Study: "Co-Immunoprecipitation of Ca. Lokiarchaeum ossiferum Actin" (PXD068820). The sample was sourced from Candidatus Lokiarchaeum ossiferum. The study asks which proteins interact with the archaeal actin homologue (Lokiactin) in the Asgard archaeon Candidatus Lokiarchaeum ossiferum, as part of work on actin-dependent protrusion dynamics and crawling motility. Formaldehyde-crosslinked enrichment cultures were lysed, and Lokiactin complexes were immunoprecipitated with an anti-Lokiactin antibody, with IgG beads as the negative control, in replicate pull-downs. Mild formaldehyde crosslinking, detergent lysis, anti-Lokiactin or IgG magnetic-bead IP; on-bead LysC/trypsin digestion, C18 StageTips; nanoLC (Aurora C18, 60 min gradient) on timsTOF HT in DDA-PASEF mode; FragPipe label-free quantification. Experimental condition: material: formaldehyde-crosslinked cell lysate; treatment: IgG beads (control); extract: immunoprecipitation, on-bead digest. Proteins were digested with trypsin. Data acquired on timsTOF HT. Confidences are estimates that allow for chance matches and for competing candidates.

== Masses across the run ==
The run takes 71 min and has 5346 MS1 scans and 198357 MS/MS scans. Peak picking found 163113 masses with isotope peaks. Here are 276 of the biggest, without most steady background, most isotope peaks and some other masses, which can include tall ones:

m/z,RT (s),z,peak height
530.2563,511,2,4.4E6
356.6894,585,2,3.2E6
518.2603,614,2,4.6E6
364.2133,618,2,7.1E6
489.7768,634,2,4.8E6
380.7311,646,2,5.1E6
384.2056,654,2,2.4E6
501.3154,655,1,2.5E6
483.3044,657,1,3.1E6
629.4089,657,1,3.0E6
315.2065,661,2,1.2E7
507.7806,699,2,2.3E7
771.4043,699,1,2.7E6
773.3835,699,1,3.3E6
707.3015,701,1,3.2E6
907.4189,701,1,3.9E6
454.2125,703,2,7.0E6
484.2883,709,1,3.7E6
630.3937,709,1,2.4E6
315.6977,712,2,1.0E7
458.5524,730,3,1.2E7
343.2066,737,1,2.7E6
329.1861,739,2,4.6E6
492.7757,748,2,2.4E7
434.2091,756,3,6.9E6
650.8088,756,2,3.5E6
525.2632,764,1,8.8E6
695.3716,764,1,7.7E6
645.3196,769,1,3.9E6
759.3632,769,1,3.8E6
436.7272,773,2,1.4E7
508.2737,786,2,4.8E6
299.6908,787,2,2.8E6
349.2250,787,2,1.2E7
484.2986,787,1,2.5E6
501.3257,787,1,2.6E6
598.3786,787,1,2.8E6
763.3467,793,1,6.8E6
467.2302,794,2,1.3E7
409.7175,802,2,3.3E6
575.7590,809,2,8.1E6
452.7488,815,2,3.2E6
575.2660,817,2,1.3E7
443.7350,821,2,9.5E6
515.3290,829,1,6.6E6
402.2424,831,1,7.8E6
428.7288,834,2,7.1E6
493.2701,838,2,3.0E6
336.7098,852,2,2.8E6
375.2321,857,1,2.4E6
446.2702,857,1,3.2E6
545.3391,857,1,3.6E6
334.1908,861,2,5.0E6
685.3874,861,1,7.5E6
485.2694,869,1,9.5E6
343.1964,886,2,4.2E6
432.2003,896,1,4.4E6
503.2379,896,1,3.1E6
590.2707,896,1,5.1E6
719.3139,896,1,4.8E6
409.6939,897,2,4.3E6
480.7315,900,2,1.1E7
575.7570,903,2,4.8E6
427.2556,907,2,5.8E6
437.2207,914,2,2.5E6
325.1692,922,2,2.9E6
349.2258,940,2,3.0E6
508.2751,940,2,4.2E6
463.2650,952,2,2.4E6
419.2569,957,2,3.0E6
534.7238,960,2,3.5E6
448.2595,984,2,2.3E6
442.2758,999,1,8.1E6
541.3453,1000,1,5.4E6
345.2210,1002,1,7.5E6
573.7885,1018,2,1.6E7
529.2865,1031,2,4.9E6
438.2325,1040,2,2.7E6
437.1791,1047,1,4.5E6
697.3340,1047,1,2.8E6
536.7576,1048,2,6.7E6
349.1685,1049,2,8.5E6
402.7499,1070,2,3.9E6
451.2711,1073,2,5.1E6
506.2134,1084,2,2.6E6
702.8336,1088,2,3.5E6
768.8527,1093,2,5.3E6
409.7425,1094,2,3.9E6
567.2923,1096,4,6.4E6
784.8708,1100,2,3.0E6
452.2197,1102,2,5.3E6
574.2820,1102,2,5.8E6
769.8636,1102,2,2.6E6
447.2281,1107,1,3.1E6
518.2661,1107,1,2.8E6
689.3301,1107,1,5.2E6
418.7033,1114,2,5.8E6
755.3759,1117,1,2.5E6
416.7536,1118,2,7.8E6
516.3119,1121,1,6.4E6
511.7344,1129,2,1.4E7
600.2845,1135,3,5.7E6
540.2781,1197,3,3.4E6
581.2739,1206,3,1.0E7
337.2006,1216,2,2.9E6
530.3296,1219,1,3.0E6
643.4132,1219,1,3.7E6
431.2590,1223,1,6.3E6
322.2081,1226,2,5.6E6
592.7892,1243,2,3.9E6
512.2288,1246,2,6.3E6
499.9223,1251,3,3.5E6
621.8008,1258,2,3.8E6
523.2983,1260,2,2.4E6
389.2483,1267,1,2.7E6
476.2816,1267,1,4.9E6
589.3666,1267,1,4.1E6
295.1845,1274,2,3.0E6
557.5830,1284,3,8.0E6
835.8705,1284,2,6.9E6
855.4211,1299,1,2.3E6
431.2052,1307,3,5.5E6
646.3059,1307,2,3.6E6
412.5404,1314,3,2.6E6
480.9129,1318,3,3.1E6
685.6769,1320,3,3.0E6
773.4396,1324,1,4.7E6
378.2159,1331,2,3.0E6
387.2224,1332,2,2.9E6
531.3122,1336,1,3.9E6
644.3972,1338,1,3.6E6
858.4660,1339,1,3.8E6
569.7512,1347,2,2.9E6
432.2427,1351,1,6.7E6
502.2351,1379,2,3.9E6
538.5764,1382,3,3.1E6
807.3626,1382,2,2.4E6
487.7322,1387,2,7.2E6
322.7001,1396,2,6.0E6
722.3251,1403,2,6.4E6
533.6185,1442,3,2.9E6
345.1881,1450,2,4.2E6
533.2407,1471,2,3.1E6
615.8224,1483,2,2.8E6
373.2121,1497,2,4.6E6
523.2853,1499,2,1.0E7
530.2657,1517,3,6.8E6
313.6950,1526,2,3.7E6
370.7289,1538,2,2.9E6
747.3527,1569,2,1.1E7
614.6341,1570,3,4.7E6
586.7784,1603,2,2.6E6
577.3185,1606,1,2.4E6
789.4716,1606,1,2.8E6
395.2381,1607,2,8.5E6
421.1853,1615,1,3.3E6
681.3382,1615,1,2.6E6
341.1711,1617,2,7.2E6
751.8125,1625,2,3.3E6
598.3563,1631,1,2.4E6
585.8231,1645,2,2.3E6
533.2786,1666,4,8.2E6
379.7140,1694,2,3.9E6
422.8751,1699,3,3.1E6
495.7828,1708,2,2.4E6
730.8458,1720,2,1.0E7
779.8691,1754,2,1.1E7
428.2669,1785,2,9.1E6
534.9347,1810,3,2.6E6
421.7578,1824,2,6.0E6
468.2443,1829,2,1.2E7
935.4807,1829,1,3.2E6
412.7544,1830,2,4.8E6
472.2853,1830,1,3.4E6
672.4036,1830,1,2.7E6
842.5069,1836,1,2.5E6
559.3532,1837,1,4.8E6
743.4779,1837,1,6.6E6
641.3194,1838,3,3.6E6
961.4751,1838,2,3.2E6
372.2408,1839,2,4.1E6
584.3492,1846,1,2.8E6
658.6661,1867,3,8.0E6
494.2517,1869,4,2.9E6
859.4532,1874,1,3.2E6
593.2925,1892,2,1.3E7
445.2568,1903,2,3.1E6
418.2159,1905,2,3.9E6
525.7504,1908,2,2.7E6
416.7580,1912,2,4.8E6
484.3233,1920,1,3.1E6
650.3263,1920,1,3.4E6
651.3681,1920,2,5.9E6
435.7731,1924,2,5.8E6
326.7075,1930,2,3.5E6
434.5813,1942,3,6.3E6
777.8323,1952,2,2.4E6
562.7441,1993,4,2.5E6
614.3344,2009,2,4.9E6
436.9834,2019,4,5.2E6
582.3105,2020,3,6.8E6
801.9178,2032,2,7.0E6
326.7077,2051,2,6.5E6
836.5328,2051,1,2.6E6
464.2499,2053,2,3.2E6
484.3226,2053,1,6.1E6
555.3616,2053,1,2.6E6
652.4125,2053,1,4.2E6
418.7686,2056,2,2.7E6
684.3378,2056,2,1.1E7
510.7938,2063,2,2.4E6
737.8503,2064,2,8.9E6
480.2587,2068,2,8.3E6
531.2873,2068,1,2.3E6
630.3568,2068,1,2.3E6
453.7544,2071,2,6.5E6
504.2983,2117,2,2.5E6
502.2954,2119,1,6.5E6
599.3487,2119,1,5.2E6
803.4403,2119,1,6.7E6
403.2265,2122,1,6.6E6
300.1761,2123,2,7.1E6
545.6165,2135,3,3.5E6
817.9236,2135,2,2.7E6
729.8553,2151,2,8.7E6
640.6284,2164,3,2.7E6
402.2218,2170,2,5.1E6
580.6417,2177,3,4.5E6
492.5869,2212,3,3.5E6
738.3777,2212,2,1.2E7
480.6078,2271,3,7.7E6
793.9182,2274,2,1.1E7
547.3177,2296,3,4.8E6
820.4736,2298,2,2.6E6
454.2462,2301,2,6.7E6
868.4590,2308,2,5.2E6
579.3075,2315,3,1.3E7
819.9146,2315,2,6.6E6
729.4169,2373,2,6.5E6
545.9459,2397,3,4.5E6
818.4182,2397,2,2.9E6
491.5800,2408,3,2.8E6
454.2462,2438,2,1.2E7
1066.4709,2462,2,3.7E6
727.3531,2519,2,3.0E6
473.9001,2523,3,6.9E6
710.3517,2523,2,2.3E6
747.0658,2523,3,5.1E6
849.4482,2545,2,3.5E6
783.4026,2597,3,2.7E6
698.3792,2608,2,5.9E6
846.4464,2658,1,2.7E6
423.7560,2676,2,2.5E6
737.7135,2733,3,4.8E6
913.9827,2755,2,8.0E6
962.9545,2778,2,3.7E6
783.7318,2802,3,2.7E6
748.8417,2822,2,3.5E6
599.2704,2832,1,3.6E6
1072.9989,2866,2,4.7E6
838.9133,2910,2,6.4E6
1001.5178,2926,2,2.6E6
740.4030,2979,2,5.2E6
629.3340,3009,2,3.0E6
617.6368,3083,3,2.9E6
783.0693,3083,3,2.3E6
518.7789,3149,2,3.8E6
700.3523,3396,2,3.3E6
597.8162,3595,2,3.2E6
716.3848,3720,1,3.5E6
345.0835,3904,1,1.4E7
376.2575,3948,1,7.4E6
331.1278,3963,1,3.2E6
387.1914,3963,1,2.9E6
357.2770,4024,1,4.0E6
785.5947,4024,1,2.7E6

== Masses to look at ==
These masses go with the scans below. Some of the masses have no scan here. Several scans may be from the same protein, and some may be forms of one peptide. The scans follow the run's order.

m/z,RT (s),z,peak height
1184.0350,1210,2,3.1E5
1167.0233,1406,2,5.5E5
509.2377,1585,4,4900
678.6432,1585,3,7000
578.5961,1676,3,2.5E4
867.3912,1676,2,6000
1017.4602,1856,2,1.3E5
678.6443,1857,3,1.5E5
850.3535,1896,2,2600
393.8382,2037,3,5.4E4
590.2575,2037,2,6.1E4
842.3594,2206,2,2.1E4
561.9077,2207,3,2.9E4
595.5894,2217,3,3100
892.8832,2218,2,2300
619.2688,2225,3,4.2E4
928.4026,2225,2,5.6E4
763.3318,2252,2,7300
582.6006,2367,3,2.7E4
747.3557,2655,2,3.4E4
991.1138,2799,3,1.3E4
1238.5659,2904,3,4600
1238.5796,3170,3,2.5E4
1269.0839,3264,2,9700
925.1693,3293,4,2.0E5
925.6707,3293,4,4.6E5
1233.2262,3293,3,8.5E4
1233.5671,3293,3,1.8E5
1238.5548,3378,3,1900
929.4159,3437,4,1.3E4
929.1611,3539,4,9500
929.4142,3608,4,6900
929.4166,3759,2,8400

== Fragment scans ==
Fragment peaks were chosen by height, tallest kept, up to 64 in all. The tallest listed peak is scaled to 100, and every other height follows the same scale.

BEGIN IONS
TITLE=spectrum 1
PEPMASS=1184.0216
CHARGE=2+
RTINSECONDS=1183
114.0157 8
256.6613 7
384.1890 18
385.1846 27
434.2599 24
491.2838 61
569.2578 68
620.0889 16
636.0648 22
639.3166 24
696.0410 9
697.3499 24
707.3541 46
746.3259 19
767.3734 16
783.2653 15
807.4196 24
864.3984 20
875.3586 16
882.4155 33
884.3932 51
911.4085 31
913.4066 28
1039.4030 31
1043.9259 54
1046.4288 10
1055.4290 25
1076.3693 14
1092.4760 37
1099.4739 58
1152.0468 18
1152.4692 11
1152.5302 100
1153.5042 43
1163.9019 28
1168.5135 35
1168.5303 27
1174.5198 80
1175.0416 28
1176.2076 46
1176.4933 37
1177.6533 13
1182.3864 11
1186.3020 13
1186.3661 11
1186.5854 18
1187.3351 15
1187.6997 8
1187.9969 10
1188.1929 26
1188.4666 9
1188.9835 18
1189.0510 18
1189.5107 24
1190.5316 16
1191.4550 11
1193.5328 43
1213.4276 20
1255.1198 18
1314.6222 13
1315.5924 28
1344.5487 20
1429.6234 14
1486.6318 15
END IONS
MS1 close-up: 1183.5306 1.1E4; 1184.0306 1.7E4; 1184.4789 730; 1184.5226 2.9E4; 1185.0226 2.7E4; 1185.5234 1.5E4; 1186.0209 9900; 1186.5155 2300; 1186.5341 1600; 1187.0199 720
Best match: APNTPASGANGDGSM[+15.9949]SQ[+0.9840]TQSGSTVK (low); APNTPASGANGDGSM[+15.9949]SQTQ[+0.9840]SGSTVK (very low)
Protein: Protease 1 (P15636, Achromobacter lyticus), a common contaminant, if the peptide is right
Fragment matches (best match):
384.1890  b4
434.2599  y4
491.2838  y5
639.3166  b7
767.3734  b9
807.4196  y8
864.3984  b10-NH3
1092.4760  b13-H2O
1152.5302  y11-H2O
1153.5042  y11-NH3
1344.5487  b15
1429.6234  y14
1486.6318  y15

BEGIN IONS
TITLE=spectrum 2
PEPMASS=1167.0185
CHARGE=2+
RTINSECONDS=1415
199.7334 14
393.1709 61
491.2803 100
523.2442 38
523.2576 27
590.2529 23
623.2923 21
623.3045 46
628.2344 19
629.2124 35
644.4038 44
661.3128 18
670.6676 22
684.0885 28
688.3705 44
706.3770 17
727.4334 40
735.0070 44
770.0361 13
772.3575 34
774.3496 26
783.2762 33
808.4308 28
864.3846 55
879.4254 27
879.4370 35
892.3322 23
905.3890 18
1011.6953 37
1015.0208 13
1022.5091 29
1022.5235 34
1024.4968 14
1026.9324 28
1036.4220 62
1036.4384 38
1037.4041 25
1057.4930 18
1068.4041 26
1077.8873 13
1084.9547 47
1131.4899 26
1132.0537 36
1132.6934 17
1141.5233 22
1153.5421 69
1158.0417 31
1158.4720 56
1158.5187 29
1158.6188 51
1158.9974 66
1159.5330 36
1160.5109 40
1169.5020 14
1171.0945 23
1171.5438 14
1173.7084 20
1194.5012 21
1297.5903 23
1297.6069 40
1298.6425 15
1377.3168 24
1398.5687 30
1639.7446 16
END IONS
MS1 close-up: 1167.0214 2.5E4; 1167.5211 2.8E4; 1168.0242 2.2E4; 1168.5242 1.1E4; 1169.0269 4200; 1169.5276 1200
Best match: APN[-17.0265]TPASGANGDGSMSQTQSGSTVK (very low); APNTPASGAN[-17.0265]GDGSMSQTQSGSTVK (very low)
Protein: Protease 1 (P15636, Achromobacter lyticus), a common contaminant, if the peptide is right
Fragment matches (best match):
491.2803  y5
688.3705  y7-H2O
706.3770  y7
864.3846  b10
1022.5091  y10
1036.4384  b12
1131.4899  y24++
1153.5421  y11
1158.5187  p-NH3++
1297.6069  y13
1398.5687  b16

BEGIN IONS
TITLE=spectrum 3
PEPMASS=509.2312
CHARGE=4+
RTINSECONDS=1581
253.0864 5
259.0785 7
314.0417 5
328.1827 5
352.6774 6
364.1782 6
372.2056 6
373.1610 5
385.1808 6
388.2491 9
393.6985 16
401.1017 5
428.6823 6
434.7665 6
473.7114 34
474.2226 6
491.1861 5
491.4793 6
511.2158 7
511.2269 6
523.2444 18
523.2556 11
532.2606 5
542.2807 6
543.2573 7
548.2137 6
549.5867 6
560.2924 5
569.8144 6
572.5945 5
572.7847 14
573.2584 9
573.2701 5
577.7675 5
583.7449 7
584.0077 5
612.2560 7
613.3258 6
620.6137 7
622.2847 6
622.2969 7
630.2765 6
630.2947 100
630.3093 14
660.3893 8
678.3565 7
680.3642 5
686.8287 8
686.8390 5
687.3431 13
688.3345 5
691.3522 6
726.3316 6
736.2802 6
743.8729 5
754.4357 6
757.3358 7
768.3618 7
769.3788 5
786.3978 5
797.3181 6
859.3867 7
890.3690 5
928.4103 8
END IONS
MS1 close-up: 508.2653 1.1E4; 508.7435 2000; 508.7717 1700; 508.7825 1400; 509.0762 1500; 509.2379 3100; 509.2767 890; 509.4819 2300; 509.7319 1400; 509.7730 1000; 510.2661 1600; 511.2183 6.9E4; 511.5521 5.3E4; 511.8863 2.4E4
Best match: GVSGSC[+57.0215]NIDVVC[+57.0215]PEGDGRR (high)
Protein: Protease 1 (P15636, Achromobacter lyticus), a common contaminant
Fragment matches:
385.1808  y7-NH3++
388.2491  y3
393.6985  y7++
473.7114  y8++
523.2444  y9++
542.2807  y5-H2O
543.2573  y5-NH3
548.2137  b6
549.5867  y14+++
560.2924  y5
572.7847  y10++
630.2947  y11++
686.8390  y12++
757.3358  b8-H2O
786.3978  y7
890.3690  b9
928.4103  y8-H2O

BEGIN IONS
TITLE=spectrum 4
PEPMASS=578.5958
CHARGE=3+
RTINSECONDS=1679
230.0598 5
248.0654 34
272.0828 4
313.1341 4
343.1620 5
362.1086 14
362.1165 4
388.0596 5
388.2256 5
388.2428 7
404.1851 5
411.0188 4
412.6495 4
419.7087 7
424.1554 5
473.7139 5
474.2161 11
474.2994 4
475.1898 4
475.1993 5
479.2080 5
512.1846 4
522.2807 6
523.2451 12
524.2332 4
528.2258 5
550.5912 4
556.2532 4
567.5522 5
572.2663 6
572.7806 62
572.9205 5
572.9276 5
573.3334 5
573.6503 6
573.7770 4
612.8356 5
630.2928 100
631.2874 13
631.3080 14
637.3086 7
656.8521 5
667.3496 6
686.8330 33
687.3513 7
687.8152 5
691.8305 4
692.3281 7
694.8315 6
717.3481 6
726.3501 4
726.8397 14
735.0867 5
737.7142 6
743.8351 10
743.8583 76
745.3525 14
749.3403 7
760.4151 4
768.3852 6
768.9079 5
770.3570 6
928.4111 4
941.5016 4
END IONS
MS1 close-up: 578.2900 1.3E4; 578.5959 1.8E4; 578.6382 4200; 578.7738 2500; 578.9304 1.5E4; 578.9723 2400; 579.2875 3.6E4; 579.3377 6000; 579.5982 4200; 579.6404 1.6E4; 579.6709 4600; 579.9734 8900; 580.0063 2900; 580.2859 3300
Compared with scan 3, the neutral mass is about 300.13 Da lighter. Shared peaks include scan 3's y3, y8++, y9++, y10++, y11++ and y12++.
Best match: SC[+57.0215]NIDVVC[+57.0215]PEGDGRR (high)
Protein: Protease 1 (P15636, Achromobacter lyticus), a common contaminant
Fragment matches:
230.0598  b2-H2O
248.0654  b2
343.1620  internal NID
362.1165  b3
388.2428  y3
473.7139  y8++
475.1993  b4
523.2451  y9++
572.7806  y10++
572.9205  p-NH3+++
630.2928  y11++
686.8330  y12++
743.8583  y13++
768.3852  y7-H2O
770.3570  b7-H2O
928.4111  y8-H2O

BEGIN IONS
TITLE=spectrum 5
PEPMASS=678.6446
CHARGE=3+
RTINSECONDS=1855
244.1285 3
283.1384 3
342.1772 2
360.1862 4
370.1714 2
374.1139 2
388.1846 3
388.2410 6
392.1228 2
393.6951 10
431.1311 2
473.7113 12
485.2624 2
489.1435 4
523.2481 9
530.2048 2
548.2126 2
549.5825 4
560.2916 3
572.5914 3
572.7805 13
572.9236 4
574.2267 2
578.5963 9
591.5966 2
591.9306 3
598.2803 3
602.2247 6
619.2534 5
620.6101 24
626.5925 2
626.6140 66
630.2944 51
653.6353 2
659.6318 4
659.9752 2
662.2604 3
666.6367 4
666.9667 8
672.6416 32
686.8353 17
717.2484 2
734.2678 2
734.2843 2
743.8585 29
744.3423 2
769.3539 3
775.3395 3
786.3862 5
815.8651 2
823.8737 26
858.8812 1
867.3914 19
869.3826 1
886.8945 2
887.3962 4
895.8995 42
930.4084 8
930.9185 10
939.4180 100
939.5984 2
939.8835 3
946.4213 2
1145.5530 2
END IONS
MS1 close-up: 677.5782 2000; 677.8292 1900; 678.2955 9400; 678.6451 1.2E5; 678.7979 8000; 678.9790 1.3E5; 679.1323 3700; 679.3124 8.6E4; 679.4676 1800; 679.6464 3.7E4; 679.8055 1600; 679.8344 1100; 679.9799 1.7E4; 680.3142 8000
The same neutral mass as scan 3, in a different charge state, but 5 min later. Shared peaks include that scan's y5, y7, y7++, y8++, y9++, y10++, y11++ and y12++.
Best match: GVSGSC[+57.0215]NIDVVC[+57.0215]PEGDGRR (high)
Protein: Protease 1 (P15636, Achromobacter lyticus), a common contaminant
Fragment matches:
244.1285  b3
283.1384  b4-H2O
360.1862  a5
370.1714  b5-H2O
388.1846  b5
388.2410  y3
392.1228  internal SGSC[+57.0215]
393.6951  y7++
473.7113  y8++
485.2624  y4-H2O
523.2481  y9++
530.2048  b6-H2O
548.2126  b6
560.2916  y5
572.7805  y10++
626.6140  y17+++
630.2944  y11++
659.6318  y18+++
662.2604  b7
672.6416  p-H2O+++
686.8353  y12++
743.8585  y13++
769.3539  y7-NH3
775.3395  b8
786.3862  y7
823.8737  y14++
858.8812  y15-NH3++
867.3914  y15++
886.8945  y16-H2O++
887.3962  y16-NH3++
895.8995  y16++
930.4084  b18++
930.9185  b18++ iso1
939.4180  y17++
946.4213  y8

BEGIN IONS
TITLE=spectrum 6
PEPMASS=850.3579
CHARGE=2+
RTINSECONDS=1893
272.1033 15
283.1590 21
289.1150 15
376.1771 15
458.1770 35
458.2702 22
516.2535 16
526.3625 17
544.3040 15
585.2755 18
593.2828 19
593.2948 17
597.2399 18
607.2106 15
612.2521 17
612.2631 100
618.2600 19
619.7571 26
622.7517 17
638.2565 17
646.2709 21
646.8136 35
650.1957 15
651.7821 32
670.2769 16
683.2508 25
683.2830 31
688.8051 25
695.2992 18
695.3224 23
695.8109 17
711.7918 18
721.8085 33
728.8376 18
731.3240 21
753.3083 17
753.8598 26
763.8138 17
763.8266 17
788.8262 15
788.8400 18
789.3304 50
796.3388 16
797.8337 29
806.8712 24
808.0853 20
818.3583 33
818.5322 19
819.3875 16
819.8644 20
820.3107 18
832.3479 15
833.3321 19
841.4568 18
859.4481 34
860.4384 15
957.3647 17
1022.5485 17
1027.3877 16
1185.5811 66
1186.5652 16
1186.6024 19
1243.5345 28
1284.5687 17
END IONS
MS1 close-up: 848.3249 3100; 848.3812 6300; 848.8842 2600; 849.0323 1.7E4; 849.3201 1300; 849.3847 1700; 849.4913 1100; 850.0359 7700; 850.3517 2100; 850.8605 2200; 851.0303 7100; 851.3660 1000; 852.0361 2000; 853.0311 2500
Best match: M[+15.9949]YFLTAHHC[+57.0215]GMGTAS (high)
Protein: Protease 1 (P15636, Achromobacter lyticus), a common contaminant
Fragment matches:
458.1770  b3
683.2508  y7
683.2830  b11++
695.2992  y13++
711.7918  b12++
753.3083  b13-H2O++
788.8262  b14-H2O++
797.8337  b14++
818.3583  p-CH4SO++
820.3107  y8
957.3647  y9

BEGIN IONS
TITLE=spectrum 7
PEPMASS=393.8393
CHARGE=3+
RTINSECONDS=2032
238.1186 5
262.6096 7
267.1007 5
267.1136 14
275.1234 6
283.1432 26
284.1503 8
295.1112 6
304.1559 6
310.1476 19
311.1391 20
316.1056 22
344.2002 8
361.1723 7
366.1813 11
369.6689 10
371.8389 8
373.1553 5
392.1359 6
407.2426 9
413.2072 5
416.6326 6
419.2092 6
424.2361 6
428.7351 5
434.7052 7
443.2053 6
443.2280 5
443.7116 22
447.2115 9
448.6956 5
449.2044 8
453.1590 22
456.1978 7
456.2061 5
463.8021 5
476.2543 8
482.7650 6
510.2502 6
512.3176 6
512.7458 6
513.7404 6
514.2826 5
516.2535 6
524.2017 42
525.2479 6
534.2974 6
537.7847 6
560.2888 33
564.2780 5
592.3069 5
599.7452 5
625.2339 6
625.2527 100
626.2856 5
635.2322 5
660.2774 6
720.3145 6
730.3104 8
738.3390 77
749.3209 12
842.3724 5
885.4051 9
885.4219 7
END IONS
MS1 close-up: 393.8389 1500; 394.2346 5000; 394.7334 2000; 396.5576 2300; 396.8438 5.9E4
Best match: MYFLTAHHC[+57.0215] (high)
Protein: Protease 1 (P15636, Achromobacter lyticus), a common contaminant
Fragment matches:
262.6096  y4++
267.1136  a2
275.1234  internal HH
283.1432  internal YF-CO
295.1112  b2
311.1391  internal YF
316.1056  y2
369.6689  y6++
443.2053  y7++
447.2115  internal TAHH
453.1590  y3
524.2017  y4
625.2527  y5
720.3145  y6-H2O
738.3390  y6
885.4051  y7

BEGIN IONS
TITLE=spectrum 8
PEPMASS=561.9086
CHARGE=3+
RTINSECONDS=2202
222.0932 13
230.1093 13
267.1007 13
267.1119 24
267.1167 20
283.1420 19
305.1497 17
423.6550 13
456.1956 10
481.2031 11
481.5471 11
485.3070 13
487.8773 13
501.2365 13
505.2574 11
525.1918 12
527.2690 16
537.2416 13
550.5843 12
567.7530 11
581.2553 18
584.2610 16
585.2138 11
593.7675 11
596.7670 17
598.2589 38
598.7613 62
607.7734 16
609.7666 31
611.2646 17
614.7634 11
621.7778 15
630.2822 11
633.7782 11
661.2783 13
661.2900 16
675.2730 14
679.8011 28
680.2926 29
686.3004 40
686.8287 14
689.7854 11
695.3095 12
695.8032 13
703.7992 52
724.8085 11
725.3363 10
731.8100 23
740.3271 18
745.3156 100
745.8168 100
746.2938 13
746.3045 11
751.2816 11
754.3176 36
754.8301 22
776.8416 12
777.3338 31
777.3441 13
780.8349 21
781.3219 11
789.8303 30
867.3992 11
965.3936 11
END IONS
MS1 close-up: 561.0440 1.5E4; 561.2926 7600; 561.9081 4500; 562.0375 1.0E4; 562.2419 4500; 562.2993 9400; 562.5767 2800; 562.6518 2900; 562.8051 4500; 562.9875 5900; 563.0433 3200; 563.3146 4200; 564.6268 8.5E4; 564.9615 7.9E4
Relative to scan 6, the neutral mass is about 16.00 Da lighter. The peaks in common include scan 6's y13++. Shifted by that mass, divided by the ion's charge: that scan's b11++ to 675.2730, b12++ to 703.7992, b14++ to 789.8303.
Best match: MYFLTAHHC[+57.0215]GMGTAS (high)
Protein: Protease 1 (P15636, Achromobacter lyticus), a common contaminant
Fragment matches:
267.1167  a2
501.2365  b8++
581.2553  b9++
609.7666  b10++
621.7778  y12++
675.2730  b11++
686.3004  y13-H2O++
695.3095  y13++
703.7992  b12++
745.3156  b13-H2O++
745.8168  b13-H2O++ iso1
754.3176  b13++
776.8416  y14++
777.3441  y14++ iso1
780.8349  b14-H2O++
789.8303  b14++

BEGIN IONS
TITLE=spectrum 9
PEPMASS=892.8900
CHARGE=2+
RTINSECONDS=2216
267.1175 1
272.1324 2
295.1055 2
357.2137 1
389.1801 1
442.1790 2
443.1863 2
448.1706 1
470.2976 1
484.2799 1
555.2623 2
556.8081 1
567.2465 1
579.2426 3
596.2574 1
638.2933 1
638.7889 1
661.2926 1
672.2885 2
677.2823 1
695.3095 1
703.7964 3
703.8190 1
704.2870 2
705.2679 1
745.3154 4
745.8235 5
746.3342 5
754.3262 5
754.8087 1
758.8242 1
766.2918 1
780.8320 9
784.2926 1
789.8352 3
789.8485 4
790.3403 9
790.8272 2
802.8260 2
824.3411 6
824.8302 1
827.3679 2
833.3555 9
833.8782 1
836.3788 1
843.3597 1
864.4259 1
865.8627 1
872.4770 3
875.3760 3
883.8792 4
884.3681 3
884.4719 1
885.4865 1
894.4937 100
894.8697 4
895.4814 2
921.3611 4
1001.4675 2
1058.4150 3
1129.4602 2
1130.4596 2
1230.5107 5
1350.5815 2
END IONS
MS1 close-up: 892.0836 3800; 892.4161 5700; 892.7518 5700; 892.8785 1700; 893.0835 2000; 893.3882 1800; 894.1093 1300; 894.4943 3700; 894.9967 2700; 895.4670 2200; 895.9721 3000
Compared with scan 8, the neutral mass is about 101.06 Da heavier. The peaks in common include scan 8's b12++, b13++ and b14++. Moved by the same mass, divided by the ion's charge: that scan's y13++ to 745.8235 (y14++ here), y14++ to 827.3679 (y15++ here).
Best match: MYFLTAHHC[+57.0215]GMGTAST (high)
Protein: Protease 1 (P15636, Achromobacter lyticus), a common contaminant
Fragment matches:
267.1175  a2
295.1055  b2
442.1790  b3
555.2623  b4
567.2465  y6
638.2933  b5-H2O
672.2885  y13++
703.7964  b12++
745.3154  b13-H2O++
745.8235  y14++
754.3262  b13++
766.2918  y8-H2O
780.8320  b14-H2O++
784.2926  y8
789.8352  b14++
824.3411  b15-H2O++
827.3679  y15++
833.3555  b15++
883.8792  p-H2O++
884.3681  p-NH3++
921.3611  y9
1001.4675  b8
1058.4150  y10
1129.4602  y11
1130.4596  y11 iso1
1230.5107  y12

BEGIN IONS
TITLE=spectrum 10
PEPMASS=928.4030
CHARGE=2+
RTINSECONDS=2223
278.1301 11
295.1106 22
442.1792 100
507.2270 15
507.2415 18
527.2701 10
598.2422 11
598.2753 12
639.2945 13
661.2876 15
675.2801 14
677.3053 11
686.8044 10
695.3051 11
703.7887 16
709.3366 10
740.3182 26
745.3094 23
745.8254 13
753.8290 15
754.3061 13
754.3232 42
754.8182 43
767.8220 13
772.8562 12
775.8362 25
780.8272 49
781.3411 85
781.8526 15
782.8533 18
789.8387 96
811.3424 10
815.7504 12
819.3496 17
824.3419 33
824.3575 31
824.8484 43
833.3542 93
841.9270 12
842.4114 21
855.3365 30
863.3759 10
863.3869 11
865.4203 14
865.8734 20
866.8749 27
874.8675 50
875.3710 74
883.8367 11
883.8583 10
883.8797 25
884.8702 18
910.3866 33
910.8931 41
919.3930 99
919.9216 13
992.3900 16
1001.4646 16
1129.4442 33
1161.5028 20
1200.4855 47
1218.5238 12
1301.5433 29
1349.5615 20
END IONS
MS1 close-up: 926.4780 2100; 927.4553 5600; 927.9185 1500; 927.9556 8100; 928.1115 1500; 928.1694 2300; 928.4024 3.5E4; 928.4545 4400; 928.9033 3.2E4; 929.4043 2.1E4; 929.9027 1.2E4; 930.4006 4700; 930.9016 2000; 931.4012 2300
Relative to scan 9, the neutral mass is about 71.03 Da heavier. Recurring here: that scan's b2, b3, b8, b12++, b13++, b14++ and b15++. Moved by the same mass: scan 9's y8 to 855.3365 (y9 here), y9 to 992.3900 (y10 here), y10 to 1129.4442 (y11 here), y11 to 1200.4855 (y12 here), y12 to 1301.5433 (y13 here).
Best match: MYFLTAHHC[+57.0215]GMGTASTA (high)
Protein: Protease 1 (P15636, Achromobacter lyticus), a common contaminant
Fragment matches:
278.1301  y3
295.1106  b2
442.1792  b3
507.2415  y6
675.2801  b11++
677.3053  y8-H2O
695.3051  y8
703.7887  b12++
709.3366  b6-H2O
745.3094  b13-H2O++
754.3232  b13++
754.8182  b13++ iso1
780.8272  b14-H2O++
781.3411  y15++
789.8387  b14++
824.3419  b15-H2O++
824.8484  b15-H2O++ iso1
833.3542  b15++
855.3365  y9
874.8675  b16-H2O++
875.3710  b16-H2O++ iso1
883.8797  b16++
919.3930  p-H2O++
992.3900  y10
1001.4646  b8
1129.4442  y11
1161.5028  b9
1200.4855  y12
1218.5238  b10
1301.5433  y13
1349.5615  b11

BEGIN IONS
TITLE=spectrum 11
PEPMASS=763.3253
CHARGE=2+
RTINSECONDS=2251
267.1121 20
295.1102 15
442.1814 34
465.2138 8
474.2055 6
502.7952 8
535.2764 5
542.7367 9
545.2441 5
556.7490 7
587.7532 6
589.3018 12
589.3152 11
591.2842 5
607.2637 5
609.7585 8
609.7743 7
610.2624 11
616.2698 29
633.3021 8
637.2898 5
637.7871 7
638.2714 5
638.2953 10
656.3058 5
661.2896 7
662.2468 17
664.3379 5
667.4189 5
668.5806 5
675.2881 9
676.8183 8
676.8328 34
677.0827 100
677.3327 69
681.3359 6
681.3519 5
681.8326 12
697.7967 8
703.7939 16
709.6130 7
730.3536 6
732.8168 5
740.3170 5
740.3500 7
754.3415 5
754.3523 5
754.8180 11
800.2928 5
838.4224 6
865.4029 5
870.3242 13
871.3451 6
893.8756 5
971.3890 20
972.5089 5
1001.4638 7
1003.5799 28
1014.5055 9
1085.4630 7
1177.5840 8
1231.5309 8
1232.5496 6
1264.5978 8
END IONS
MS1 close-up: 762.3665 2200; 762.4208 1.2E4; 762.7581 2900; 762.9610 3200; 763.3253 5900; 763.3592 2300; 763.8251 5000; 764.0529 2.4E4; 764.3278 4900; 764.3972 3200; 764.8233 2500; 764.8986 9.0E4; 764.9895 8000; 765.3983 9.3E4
Relative to scan 8, this peptide measures about 158.07 Da lighter. The peaks in common include scan 8's b10++, b11++ and b12++. Moved by the same mass, divided by the ion's charge: scan 8's y12++ to 542.7367 (y10++ here), y13++ to 616.2698 (y11++ here), y14++ to 697.7967 (y12++ here).
Best match: MYFLTAHHC[+57.0215]GMGT (high)
Protein: Protease 1 (P15636, Achromobacter lyticus), a common contaminant
Fragment matches:
267.1121  a2
295.1102  b2
442.1814  b3
542.7367  y10++
607.2637  y11-H2O++
609.7585  b10++
610.2624  b10++ iso1
616.2698  y11++
638.2953  b5-H2O
656.3058  b5
662.2468  y6
675.2881  b11++
697.7967  y12++
703.7939  b12++
754.8180  p-NH3++
870.3242  y8
971.3890  y9
1001.4638  b8
1231.5309  y11

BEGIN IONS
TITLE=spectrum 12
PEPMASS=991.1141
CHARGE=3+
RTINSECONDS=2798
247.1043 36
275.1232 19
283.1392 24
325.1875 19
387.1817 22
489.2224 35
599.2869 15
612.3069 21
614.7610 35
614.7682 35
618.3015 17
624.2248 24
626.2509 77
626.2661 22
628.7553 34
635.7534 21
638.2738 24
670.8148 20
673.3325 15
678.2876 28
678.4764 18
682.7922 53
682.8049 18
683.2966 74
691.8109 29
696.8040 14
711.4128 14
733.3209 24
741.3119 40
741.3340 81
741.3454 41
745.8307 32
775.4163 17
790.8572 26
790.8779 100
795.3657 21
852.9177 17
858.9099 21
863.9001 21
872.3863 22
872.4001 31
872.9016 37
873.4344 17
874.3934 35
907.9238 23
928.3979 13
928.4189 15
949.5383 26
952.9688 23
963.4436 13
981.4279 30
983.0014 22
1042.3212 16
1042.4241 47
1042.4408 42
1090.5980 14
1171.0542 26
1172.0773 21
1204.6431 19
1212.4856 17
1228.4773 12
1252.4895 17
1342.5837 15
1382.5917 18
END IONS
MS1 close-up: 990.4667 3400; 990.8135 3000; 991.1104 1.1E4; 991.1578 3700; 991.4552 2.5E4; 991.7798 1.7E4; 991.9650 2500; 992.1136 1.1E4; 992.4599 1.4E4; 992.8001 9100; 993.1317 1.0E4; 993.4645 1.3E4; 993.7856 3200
Best match: HHC[+57.0215]GMGTASTAASIVVYWNYQNSTC[+57.0215]R (medium)
Protein: Protease 1 (P15636, Achromobacter lyticus), a common contaminant, if the peptide is right
Fragment matches:
275.1232  b2
614.7610  y9++
626.2509  b13-H2O++
682.7922  b14-H2O++
683.2966  b14-H2O++ iso1
691.8109  b14++
741.3340  b15++
745.8307  y11++
790.8779  b16++
795.3657  y12++
872.4001  b17++
872.9016  b17++ iso1
928.3979  y7
1042.4408  y8
1382.5917  b14

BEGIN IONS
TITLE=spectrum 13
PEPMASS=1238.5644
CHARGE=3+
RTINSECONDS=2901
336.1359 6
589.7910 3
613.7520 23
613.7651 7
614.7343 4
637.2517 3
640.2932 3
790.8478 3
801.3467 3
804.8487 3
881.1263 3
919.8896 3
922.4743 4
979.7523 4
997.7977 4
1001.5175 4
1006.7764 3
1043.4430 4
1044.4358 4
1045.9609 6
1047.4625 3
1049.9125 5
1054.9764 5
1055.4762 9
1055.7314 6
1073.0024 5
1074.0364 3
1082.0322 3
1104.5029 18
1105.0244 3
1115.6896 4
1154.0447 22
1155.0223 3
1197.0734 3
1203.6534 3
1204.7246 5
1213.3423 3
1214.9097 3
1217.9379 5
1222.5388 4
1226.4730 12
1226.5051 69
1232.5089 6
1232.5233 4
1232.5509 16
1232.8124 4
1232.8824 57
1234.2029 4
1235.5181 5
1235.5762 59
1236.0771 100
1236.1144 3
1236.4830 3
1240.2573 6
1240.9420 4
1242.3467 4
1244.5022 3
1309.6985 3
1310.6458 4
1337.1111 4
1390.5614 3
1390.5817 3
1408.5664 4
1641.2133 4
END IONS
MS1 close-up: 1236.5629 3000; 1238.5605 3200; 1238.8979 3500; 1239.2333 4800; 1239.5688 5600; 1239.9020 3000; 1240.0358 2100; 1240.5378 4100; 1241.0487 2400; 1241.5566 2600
Best match: unassigned

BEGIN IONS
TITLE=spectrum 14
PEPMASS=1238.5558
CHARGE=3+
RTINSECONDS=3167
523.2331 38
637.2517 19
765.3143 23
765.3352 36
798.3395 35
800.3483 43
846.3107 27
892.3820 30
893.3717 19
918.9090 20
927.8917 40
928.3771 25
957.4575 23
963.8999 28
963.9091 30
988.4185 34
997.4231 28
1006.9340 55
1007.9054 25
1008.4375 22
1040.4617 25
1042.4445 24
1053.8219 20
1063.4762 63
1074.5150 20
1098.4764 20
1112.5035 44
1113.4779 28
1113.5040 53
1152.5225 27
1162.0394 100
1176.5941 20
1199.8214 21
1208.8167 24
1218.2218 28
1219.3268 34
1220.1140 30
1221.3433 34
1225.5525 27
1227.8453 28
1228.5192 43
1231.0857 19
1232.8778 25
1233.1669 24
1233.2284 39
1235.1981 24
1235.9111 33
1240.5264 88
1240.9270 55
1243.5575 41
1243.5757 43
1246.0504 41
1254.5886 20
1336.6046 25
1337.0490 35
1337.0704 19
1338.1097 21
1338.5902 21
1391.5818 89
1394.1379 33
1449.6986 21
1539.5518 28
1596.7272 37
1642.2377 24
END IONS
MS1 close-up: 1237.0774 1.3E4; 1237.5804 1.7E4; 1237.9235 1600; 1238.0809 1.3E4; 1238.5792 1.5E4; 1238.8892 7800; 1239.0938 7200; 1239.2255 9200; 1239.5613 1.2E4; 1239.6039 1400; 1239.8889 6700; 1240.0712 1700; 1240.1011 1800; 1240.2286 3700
Best match: MYFLTAHHC[+57.0215]GM[+15.9949]GTASTAASIVVYWNYQNSTC[+57.0215]R (low); M[+15.9949]YFLTAHHC[+57.0215]GMGTASTAASIVVYWNYQNSTC[+57.0215]R (very low)
Protein: Protease 1 (P15636, Achromobacter lyticus), a common contaminant, if the peptide is right
Fragment matches (best match):
523.2331  y4
765.3352  y6
928.3771  y7
957.4575  y16-H2O++
997.4231  b19-H2O++
1042.4445  y8
1112.5035  b21++
1162.0394  b22++
1228.5192  y9
1232.8778  p-NH3+++
1243.5757  b23++
1336.6046  b24++
1391.5818  y10

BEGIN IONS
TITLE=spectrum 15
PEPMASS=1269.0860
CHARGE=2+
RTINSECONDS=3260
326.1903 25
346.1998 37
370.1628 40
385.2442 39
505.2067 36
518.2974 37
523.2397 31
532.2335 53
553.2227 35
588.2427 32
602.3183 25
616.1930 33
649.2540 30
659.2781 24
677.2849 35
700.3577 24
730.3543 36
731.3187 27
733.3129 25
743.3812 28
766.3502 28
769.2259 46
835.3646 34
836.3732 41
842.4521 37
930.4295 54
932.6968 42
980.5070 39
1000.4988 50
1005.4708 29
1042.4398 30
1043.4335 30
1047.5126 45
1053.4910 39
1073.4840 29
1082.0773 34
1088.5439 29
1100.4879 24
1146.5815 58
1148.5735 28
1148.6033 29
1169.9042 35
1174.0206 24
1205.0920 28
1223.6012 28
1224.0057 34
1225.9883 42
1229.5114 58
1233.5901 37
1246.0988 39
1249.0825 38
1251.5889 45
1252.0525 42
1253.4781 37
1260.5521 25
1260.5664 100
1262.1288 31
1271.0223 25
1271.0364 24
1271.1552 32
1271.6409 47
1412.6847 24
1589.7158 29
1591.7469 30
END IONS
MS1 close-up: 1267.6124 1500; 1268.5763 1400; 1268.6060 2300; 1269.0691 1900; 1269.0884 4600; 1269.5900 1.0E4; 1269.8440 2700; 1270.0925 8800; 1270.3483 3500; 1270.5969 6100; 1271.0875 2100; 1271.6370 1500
Best match: GMGTASTAASIVVYWNYQNSTC[+57.0215]R (medium)
Protein: Protease 1 (P15636, Achromobacter lyticus), a common contaminant, if the peptide is right
Fragment matches:
505.2067  b6
588.2427  b7-H2O
659.2781  b8-H2O
677.2849  b8
835.3646  b10
930.4295  b11-H2O
1042.4398  y8
1047.5126  b12
1146.5815  b13
1260.5664  p-NH3++
1589.7158  y12
1591.7469  b16-H2O

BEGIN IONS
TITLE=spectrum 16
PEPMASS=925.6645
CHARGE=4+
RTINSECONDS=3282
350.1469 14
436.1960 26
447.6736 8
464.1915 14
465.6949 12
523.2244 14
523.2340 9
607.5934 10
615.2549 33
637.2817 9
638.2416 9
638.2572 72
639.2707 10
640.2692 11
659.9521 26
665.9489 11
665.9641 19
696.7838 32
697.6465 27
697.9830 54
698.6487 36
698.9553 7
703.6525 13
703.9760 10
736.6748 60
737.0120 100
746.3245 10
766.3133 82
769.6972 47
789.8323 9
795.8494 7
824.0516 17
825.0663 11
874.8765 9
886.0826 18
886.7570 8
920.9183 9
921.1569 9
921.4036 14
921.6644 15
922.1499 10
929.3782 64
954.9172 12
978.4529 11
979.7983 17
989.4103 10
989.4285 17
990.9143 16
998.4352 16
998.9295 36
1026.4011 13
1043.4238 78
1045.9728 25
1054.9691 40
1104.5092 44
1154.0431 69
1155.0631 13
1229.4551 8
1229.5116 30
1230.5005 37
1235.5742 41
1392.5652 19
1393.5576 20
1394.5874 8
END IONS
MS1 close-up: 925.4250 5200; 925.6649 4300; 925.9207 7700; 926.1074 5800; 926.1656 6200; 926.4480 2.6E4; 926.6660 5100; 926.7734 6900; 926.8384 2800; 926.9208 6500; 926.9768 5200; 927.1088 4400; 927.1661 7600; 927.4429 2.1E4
Best match: MYFLTAHHC[+57.0215]GMGTASTAASIVVYWNYQN[+0.9840]STC[+57.0215]R isolated at M+1 (fairly high)
Protein: Protease 1 (P15636, Achromobacter lyticus), a common contaminant
Fragment matches:
436.1960  y3
464.1915  internal YWN
523.2340  y4
615.2549  y9++
638.2572  y5
665.9489  b19+++
696.7838  y10++
703.6525  b20+++
736.6748  b21+++
737.0120  b21+++ iso1
746.3245  y11++
766.3133  y6
769.6972  b22+++
789.8323  b14++
795.8494  y12++
824.0516  b23+++
874.8765  b16-H2O++
886.0826  b24+++
920.9183  p-H2O++++
921.1569  p-NH3++++
921.4036  p-NH3++++ iso1
929.3782  y7
954.9172  b18++
978.4529  b26+++
989.4285  b19-H2O++
998.4352  b19++
998.9295  b19++ iso1
1026.4011  y8-NH3
1043.4238  y8
1045.9728  b20-H2O++
1054.9691  b20++
1104.5092  b21++
1154.0431  b22++
1229.5116  y9
1235.5742  b23++
1392.5652  y10
1393.5576  y10 iso1

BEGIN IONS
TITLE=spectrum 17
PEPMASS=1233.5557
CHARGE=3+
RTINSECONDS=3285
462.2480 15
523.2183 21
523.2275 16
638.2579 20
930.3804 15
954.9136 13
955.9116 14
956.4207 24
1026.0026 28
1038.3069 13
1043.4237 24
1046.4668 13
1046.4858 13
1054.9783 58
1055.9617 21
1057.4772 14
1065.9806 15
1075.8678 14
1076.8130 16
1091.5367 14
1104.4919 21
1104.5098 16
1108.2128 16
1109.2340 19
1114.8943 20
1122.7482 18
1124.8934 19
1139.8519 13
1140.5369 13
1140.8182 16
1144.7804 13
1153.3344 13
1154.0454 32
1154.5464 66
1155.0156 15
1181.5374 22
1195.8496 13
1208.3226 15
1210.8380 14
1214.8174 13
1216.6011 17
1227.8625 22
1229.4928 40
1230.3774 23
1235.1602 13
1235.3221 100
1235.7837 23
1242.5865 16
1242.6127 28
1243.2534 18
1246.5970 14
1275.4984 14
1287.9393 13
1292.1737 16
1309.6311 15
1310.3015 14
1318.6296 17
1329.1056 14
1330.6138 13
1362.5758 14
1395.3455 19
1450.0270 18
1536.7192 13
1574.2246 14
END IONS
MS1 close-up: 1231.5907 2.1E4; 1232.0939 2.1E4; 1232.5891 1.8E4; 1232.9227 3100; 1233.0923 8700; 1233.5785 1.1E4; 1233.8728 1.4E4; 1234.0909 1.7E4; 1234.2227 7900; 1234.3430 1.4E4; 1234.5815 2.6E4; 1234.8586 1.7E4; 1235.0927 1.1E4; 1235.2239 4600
Best match: MYFLTAHHC[+57.0215]GMGTASTAASIVVYWNYQN[+0.9840]STC[+57.0215]R (fairly high)
Protein: Protease 1 (P15636, Achromobacter lyticus), a common contaminant
Fragment matches:
523.2275  y4
638.2579  y5
954.9136  b18++
1043.4237  y8
1054.9783  b20++
1104.5098  b21++
1154.0454  b22++
1154.5464  b22++ iso1
1227.8625  p-NH3+++
1229.4928  y9

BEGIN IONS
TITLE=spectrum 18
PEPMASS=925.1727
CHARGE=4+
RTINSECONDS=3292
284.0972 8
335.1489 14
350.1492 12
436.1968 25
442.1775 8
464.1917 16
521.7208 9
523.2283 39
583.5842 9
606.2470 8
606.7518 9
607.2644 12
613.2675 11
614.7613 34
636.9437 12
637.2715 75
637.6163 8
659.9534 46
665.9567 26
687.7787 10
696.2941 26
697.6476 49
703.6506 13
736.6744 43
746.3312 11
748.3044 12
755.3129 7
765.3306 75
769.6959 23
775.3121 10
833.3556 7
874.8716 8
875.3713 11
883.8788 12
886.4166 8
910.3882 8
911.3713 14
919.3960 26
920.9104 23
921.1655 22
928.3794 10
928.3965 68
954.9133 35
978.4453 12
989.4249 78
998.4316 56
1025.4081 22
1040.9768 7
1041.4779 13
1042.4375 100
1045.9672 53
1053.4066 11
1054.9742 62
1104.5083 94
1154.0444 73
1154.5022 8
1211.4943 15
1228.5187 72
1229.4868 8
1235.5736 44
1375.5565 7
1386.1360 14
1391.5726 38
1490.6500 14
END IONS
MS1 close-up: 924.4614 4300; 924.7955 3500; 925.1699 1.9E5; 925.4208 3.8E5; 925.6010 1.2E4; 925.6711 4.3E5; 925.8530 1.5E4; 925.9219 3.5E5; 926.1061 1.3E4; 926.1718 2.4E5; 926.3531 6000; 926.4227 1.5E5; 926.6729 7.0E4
Compared with scan 17, this peptide measures about 0.98 Da lighter. Shared peaks include scan 17's b18++, b20++, b21++, b22++ and y4. Moved by the same mass: scan 17's y5 to 637.2715, y8 to 1042.4375, y9 to 1228.5187.
Best match: MYFLTAHHC[+57.0215]GMGTASTAASIVVYWNYQNSTC[+57.0215]R (high)
Protein: Protease 1 (P15636, Achromobacter lyticus), a common contaminant
Fragment matches:
335.1489  y2
350.1492  internal YW
436.1968  y3
442.1775  b3
464.1917  internal YWN
521.7208  y8++
523.2283  y4
606.2470  y9-NH3++
606.7518  y9-NH3++ iso1
613.2675  b17+++
614.7613  y9++
636.9437  b18+++
637.2715  y5
665.9567  b19+++
687.7787  y10-NH3++
696.2941  y10++
703.6506  b20+++
736.6744  b21+++
748.3044  y6-NH3
765.3306  y6
769.6959  b22+++
833.3556  b15++
874.8716  b16-H2O++
875.3713  b16-H2O++ iso1
883.8788  b16++
886.4166  y14-H2O++
910.3882  y7-H2O
911.3713  y7-NH3
919.3960  b17++
920.9104  p-NH3++++
921.1655  p-NH3++++ iso1
928.3965  y7
954.9133  b18++
978.4453  b26+++
989.4249  b19-H2O++
998.4316  b19++
1025.4081  y8-NH3
1042.4375  y8
1045.9672  b20-H2O++
1054.9742  b20++
1104.5083  b21++
1154.0444  b22++
1211.4943  y9-NH3
1228.5187  y9
1235.5736  b23++
1391.5726  y10
1490.6500  y11

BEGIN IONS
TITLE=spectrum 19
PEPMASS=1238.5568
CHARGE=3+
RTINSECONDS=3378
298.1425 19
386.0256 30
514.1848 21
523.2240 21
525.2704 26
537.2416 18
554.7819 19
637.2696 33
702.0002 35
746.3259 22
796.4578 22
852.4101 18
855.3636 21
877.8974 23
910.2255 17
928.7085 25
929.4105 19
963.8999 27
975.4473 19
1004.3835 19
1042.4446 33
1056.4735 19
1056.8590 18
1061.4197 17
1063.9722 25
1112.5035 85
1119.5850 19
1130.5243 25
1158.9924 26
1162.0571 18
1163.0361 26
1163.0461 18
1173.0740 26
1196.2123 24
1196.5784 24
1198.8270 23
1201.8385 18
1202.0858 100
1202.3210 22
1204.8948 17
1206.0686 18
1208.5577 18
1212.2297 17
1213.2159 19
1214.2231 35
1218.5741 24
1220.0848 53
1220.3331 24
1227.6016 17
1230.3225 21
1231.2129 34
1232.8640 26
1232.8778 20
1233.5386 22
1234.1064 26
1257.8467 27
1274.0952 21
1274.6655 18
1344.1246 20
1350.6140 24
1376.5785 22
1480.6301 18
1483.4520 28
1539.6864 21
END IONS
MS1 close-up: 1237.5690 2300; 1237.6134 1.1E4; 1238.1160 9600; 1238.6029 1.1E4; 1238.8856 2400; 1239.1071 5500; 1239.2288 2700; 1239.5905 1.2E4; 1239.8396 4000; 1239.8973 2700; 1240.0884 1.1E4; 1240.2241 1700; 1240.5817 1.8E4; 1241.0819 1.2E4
Best match: MYFLTAHHC[+57.0215]GM[+15.9949]GTASTAASIVVYWNYQNSTC[+57.0215]R (very low); M[+15.9949]YFLTAHHC[+57.0215]GMGTASTAASIVVYWNYQNSTC[+57.0215]R (very low)
Protein: Protease 1 (P15636, Achromobacter lyticus), a common contaminant, if the peptide is right
Fragment matches (best match):
523.2240  y4
637.2696  y5
1042.4446  y8
1112.5035  b21++
1162.0571  b22++
1232.8778  p-NH3+++

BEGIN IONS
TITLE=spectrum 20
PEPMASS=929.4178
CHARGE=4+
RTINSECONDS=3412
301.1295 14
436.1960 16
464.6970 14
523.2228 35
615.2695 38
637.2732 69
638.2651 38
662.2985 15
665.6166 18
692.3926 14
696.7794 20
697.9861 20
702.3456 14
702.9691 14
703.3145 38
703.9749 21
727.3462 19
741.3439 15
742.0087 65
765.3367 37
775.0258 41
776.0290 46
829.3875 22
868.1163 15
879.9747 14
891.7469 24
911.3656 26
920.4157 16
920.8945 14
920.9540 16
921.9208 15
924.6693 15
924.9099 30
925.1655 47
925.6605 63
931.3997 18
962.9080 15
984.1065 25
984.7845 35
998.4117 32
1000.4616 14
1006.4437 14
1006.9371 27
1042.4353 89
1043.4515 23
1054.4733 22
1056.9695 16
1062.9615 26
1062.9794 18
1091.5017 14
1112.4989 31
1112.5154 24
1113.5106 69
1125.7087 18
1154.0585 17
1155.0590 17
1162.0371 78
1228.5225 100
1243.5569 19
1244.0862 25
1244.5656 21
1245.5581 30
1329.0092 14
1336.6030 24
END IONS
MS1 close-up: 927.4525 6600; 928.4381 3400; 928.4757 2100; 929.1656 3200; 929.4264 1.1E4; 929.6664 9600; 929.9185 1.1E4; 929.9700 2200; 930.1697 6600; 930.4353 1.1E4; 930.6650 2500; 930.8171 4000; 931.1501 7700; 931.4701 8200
Best match: MYFLTAHHC[+57.0215]GM[+15.9949]GTASTAASIVVYWNYQNSTC[+57.0215]R isolated at M+1 (fairly high)
Protein: Protease 1 (P15636, Achromobacter lyticus), a common contaminant
Fragment matches:
301.1295  internal WN
436.1960  y3
464.6970  y7++
523.2228  y4
637.2732  y5
727.3462  b6
742.0087  b21+++
765.3367  y6
775.0258  b22+++
829.3875  b23+++
911.3656  y7-NH3
921.9208  y15-H2O++
924.6693  p-H2O++++
924.9099  p-NH3++++
925.1655  p-NH3++++ iso1
962.9080  b18++
1006.4437  b19++
1006.9371  b19++ iso1
1042.4353  y8
1062.9615  b20++
1091.5017  y29+++
1112.4989  b21++
1162.0371  b22++
1228.5225  y9
1243.5569  b23++
1336.6030  b24++

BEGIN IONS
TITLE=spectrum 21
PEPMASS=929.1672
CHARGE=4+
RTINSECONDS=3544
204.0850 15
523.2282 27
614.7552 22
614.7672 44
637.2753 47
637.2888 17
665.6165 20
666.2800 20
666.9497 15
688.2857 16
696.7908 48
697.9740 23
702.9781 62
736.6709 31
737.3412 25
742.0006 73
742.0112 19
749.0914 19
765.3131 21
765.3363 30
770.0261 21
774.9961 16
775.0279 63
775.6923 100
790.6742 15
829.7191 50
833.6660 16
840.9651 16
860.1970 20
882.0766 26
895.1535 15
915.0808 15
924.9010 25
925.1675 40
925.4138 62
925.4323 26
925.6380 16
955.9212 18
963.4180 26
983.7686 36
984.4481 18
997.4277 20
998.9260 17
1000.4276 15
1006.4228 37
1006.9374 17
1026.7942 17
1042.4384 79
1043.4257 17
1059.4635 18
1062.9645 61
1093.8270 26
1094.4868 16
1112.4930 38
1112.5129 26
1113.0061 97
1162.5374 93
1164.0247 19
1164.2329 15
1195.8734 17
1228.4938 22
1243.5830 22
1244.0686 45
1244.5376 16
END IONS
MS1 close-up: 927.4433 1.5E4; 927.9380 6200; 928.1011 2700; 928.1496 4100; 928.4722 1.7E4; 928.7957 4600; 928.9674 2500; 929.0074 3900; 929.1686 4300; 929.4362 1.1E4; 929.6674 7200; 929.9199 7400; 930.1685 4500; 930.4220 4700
Best match: MYFLTAHHC[+57.0215]GM[+15.9949]GTASTAASIVVYWNYQNSTC[+57.0215]R (low); M[+15.9949]YFLTAHHC[+57.0215]GMGTASTAASIVVYWNYQNSTC[+57.0215]R (low)
Protein: Protease 1 (P15636, Achromobacter lyticus), a common contaminant
Fragment matches (best match):
523.2282  y4
614.7672  y9++
637.2753  y5
742.0006  b21+++
765.3363  y6
775.0279  b22+++
924.9010  p-NH3++++
983.7686  b26+++
997.4277  b19-H2O++
1006.4228  b19++
1042.4384  y8
1062.9645  b20++
1112.4930  b21++
1228.4938  y9
1243.5830  b23++

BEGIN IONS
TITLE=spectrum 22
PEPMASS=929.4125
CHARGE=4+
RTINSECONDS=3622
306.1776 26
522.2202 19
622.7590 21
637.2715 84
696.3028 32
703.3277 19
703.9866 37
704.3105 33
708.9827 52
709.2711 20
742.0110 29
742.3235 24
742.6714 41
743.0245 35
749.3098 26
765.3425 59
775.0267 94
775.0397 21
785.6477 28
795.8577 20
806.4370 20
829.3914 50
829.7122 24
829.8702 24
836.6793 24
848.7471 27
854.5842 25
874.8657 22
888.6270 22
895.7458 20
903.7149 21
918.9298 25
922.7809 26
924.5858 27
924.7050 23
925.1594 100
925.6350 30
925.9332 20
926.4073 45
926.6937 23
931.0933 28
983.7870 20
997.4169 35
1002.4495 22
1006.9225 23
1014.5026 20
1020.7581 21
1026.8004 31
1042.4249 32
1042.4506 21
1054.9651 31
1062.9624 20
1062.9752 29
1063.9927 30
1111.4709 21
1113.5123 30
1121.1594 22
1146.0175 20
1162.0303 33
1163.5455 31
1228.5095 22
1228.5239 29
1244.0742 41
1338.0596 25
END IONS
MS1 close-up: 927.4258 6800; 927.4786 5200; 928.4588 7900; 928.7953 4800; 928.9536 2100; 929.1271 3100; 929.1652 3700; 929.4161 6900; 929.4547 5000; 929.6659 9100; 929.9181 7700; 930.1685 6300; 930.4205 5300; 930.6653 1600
Best match: not identified

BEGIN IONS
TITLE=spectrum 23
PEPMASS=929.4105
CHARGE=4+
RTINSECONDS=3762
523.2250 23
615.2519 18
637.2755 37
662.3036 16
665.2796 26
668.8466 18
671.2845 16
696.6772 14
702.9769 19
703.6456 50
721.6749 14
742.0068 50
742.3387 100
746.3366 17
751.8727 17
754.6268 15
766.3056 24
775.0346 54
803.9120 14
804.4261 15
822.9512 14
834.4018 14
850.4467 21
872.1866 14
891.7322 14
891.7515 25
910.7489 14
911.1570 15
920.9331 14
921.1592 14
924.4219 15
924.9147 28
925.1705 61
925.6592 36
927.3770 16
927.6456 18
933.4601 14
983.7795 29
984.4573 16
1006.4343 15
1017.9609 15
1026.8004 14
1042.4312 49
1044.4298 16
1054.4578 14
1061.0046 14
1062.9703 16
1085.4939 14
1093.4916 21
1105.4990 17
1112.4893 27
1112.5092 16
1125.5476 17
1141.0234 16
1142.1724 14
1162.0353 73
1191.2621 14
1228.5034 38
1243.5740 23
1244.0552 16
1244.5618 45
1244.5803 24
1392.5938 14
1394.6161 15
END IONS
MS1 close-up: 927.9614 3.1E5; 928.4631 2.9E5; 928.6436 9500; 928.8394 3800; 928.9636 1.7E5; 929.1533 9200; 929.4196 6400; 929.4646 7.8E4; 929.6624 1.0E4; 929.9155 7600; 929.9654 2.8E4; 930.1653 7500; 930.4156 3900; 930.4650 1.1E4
Best match: M[+15.9949]YFLTAHHC[+57.0215]GMGTASTAASIVVYWNYQNSTC[+57.0215]R isolated at M+1 (low)
Protein: Protease 1 (P15636, Achromobacter lyticus), a common contaminant, if the peptide is right
Fragment matches:
523.2250  y4
637.2755  y5
671.2845  b19+++
742.0068  b21+++
742.3387  b21+++ iso1
775.0346  b22+++
924.9147  p-NH3++++
925.1705  p-NH3++++ iso1
927.3770  b17++
983.7795  b26+++
1006.4343  b19++
1042.4312  y8
1062.9703  b20++
1093.4916  b29+++
1112.5092  b21++
1162.0353  b22++
1228.5034  y9
1243.5740  b23++

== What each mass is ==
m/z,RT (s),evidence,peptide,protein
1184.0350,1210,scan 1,APNTPASGANGDGSM[+15.9949]SQ[+0.9840]TQSGSTVK (uncertain),"Protease 1 (P15636) of Achromobacter lyticus, a contaminant, if the peptide is right"
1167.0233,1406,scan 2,APN[-17.0265]TPASGANGDGSMSQTQSGSTVK (only a guess),"Protease 1 (P15636) of Achromobacter lyticus, a contaminant, if the peptide is right"
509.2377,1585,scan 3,GVSGSC[+57.0215]NIDVVC[+57.0215]PEGDGRR,"Protease 1 (P15636) of Achromobacter lyticus, a contaminant"
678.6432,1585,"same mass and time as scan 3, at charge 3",GVSGSC[+57.0215]NIDVVC[+57.0215]PEGDGRR,"Protease 1 (P15636) of Achromobacter lyticus, a contaminant"
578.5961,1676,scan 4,SC[+57.0215]NIDVVC[+57.0215]PEGDGRR,"Protease 1 (P15636) of Achromobacter lyticus, a contaminant"
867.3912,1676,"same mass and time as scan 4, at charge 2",SC[+57.0215]NIDVVC[+57.0215]PEGDGRR,"Protease 1 (P15636) of Achromobacter lyticus, a contaminant"
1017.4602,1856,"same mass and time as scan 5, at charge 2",GVSGSC[+57.0215]NIDVVC[+57.0215]PEGDGRR,"Protease 1 (P15636) of Achromobacter lyticus, a contaminant"
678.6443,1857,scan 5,GVSGSC[+57.0215]NIDVVC[+57.0215]PEGDGRR,"Protease 1 (P15636) of Achromobacter lyticus, a contaminant"
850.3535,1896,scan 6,M[+15.9949]YFLTAHHC[+57.0215]GMGTAS,"Protease 1 (P15636) of Achromobacter lyticus, a contaminant"
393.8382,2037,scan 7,MYFLTAHHC[+57.0215],"Protease 1 (P15636) of Achromobacter lyticus, a contaminant"
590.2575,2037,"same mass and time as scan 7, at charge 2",MYFLTAHHC[+57.0215],"Protease 1 (P15636) of Achromobacter lyticus, a contaminant"
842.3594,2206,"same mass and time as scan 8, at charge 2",MYFLTAHHC[+57.0215]GMGTAS,"Protease 1 (P15636) of Achromobacter lyticus, a contaminant"
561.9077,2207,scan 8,MYFLTAHHC[+57.0215]GMGTAS,"Protease 1 (P15636) of Achromobacter lyticus, a contaminant"
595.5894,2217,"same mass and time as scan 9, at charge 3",MYFLTAHHC[+57.0215]GMGTAST,"Protease 1 (P15636) of Achromobacter lyticus, a contaminant"
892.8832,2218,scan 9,MYFLTAHHC[+57.0215]GMGTAST,"Protease 1 (P15636) of Achromobacter lyticus, a contaminant"
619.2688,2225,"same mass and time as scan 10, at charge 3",MYFLTAHHC[+57.0215]GMGTASTA,"Protease 1 (P15636) of Achromobacter lyticus, a contaminant"
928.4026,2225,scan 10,MYFLTAHHC[+57.0215]GMGTASTA,"Protease 1 (P15636) of Achromobacter lyticus, a contaminant"
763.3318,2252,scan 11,MYFLTAHHC[+57.0215]GMGT,"Protease 1 (P15636) of Achromobacter lyticus, a contaminant"
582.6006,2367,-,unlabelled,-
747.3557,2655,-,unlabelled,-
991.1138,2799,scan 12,HHC[+57.0215]GMGTASTAASIVVYWNYQNSTC[+57.0215]R (uncertain),"Protease 1 (P15636) of Achromobacter lyticus, a contaminant, if the peptide is right"
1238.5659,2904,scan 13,unlabelled,-
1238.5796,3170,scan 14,MYFLTAHHC[+57.0215]GM[+15.9949]GTASTAASIVVYWNYQNSTC[+57.0215]R (only a guess),"Protease 1 (P15636) of Achromobacter lyticus, a contaminant, if the peptide is right"
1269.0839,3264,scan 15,GMGTASTAASIVVYWNYQNSTC[+57.0215]R (uncertain),"Protease 1 (P15636) of Achromobacter lyticus, a contaminant, if the peptide is right"
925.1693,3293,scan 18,MYFLTAHHC[+57.0215]GMGTASTAASIVVYWNYQNSTC[+57.0215]R,"Protease 1 (P15636) of Achromobacter lyticus, a contaminant"
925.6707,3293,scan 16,MYFLTAHHC[+57.0215]GMGTASTAASIVVYWNYQN[+0.9840]STC[+57.0215]R isolated at M+1,"Protease 1 (P15636) of Achromobacter lyticus, a contaminant"
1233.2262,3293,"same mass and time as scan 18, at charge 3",MYFLTAHHC[+57.0215]GMGTASTAASIVVYWNYQNSTC[+57.0215]R,"Protease 1 (P15636) of Achromobacter lyticus, a contaminant"
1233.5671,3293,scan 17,MYFLTAHHC[+57.0215]GMGTASTAASIVVYWNYQN[+0.9840]STC[+57.0215]R,"Protease 1 (P15636) of Achromobacter lyticus, a contaminant"
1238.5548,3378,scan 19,MYFLTAHHC[+57.0215]GM[+15.9949]GTASTAASIVVYWNYQNSTC[+57.0215]R (only a guess),"Protease 1 (P15636) of Achromobacter lyticus, a contaminant, if the peptide is right"
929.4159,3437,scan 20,MYFLTAHHC[+57.0215]GM[+15.9949]GTASTAASIVVYWNYQNSTC[+57.0215]R isolated at M+1,"Protease 1 (P15636) of Achromobacter lyticus, a contaminant"
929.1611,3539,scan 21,MYFLTAHHC[+57.0215]GM[+15.9949]GTASTAASIVVYWNYQNSTC[+57.0215]R (site uncertain),"Protease 1 (P15636) of Achromobacter lyticus, a contaminant"
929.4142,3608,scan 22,unlabelled,-
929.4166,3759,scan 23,M[+15.9949]YFLTAHHC[+57.0215]GMGTASTAASIVVYWNYQNSTC[+57.0215]R isolated at M+1 (only a guess),"Protease 1 (P15636) of Achromobacter lyticus, a contaminant, if the peptide is right"

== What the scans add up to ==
- Scans 3, 4, 5, 6, 7, 8, 9, 10, 11, 16, 17, 18, 20 and 21: 8 peptides of Protease 1 (P15636, Achromobacter lyticus), a common contaminant. These scans cover residues 206-224 and 255-286 of its 653 residues. Scans 1, 2, 12, 14, 15, 19 and 23 may belong here too.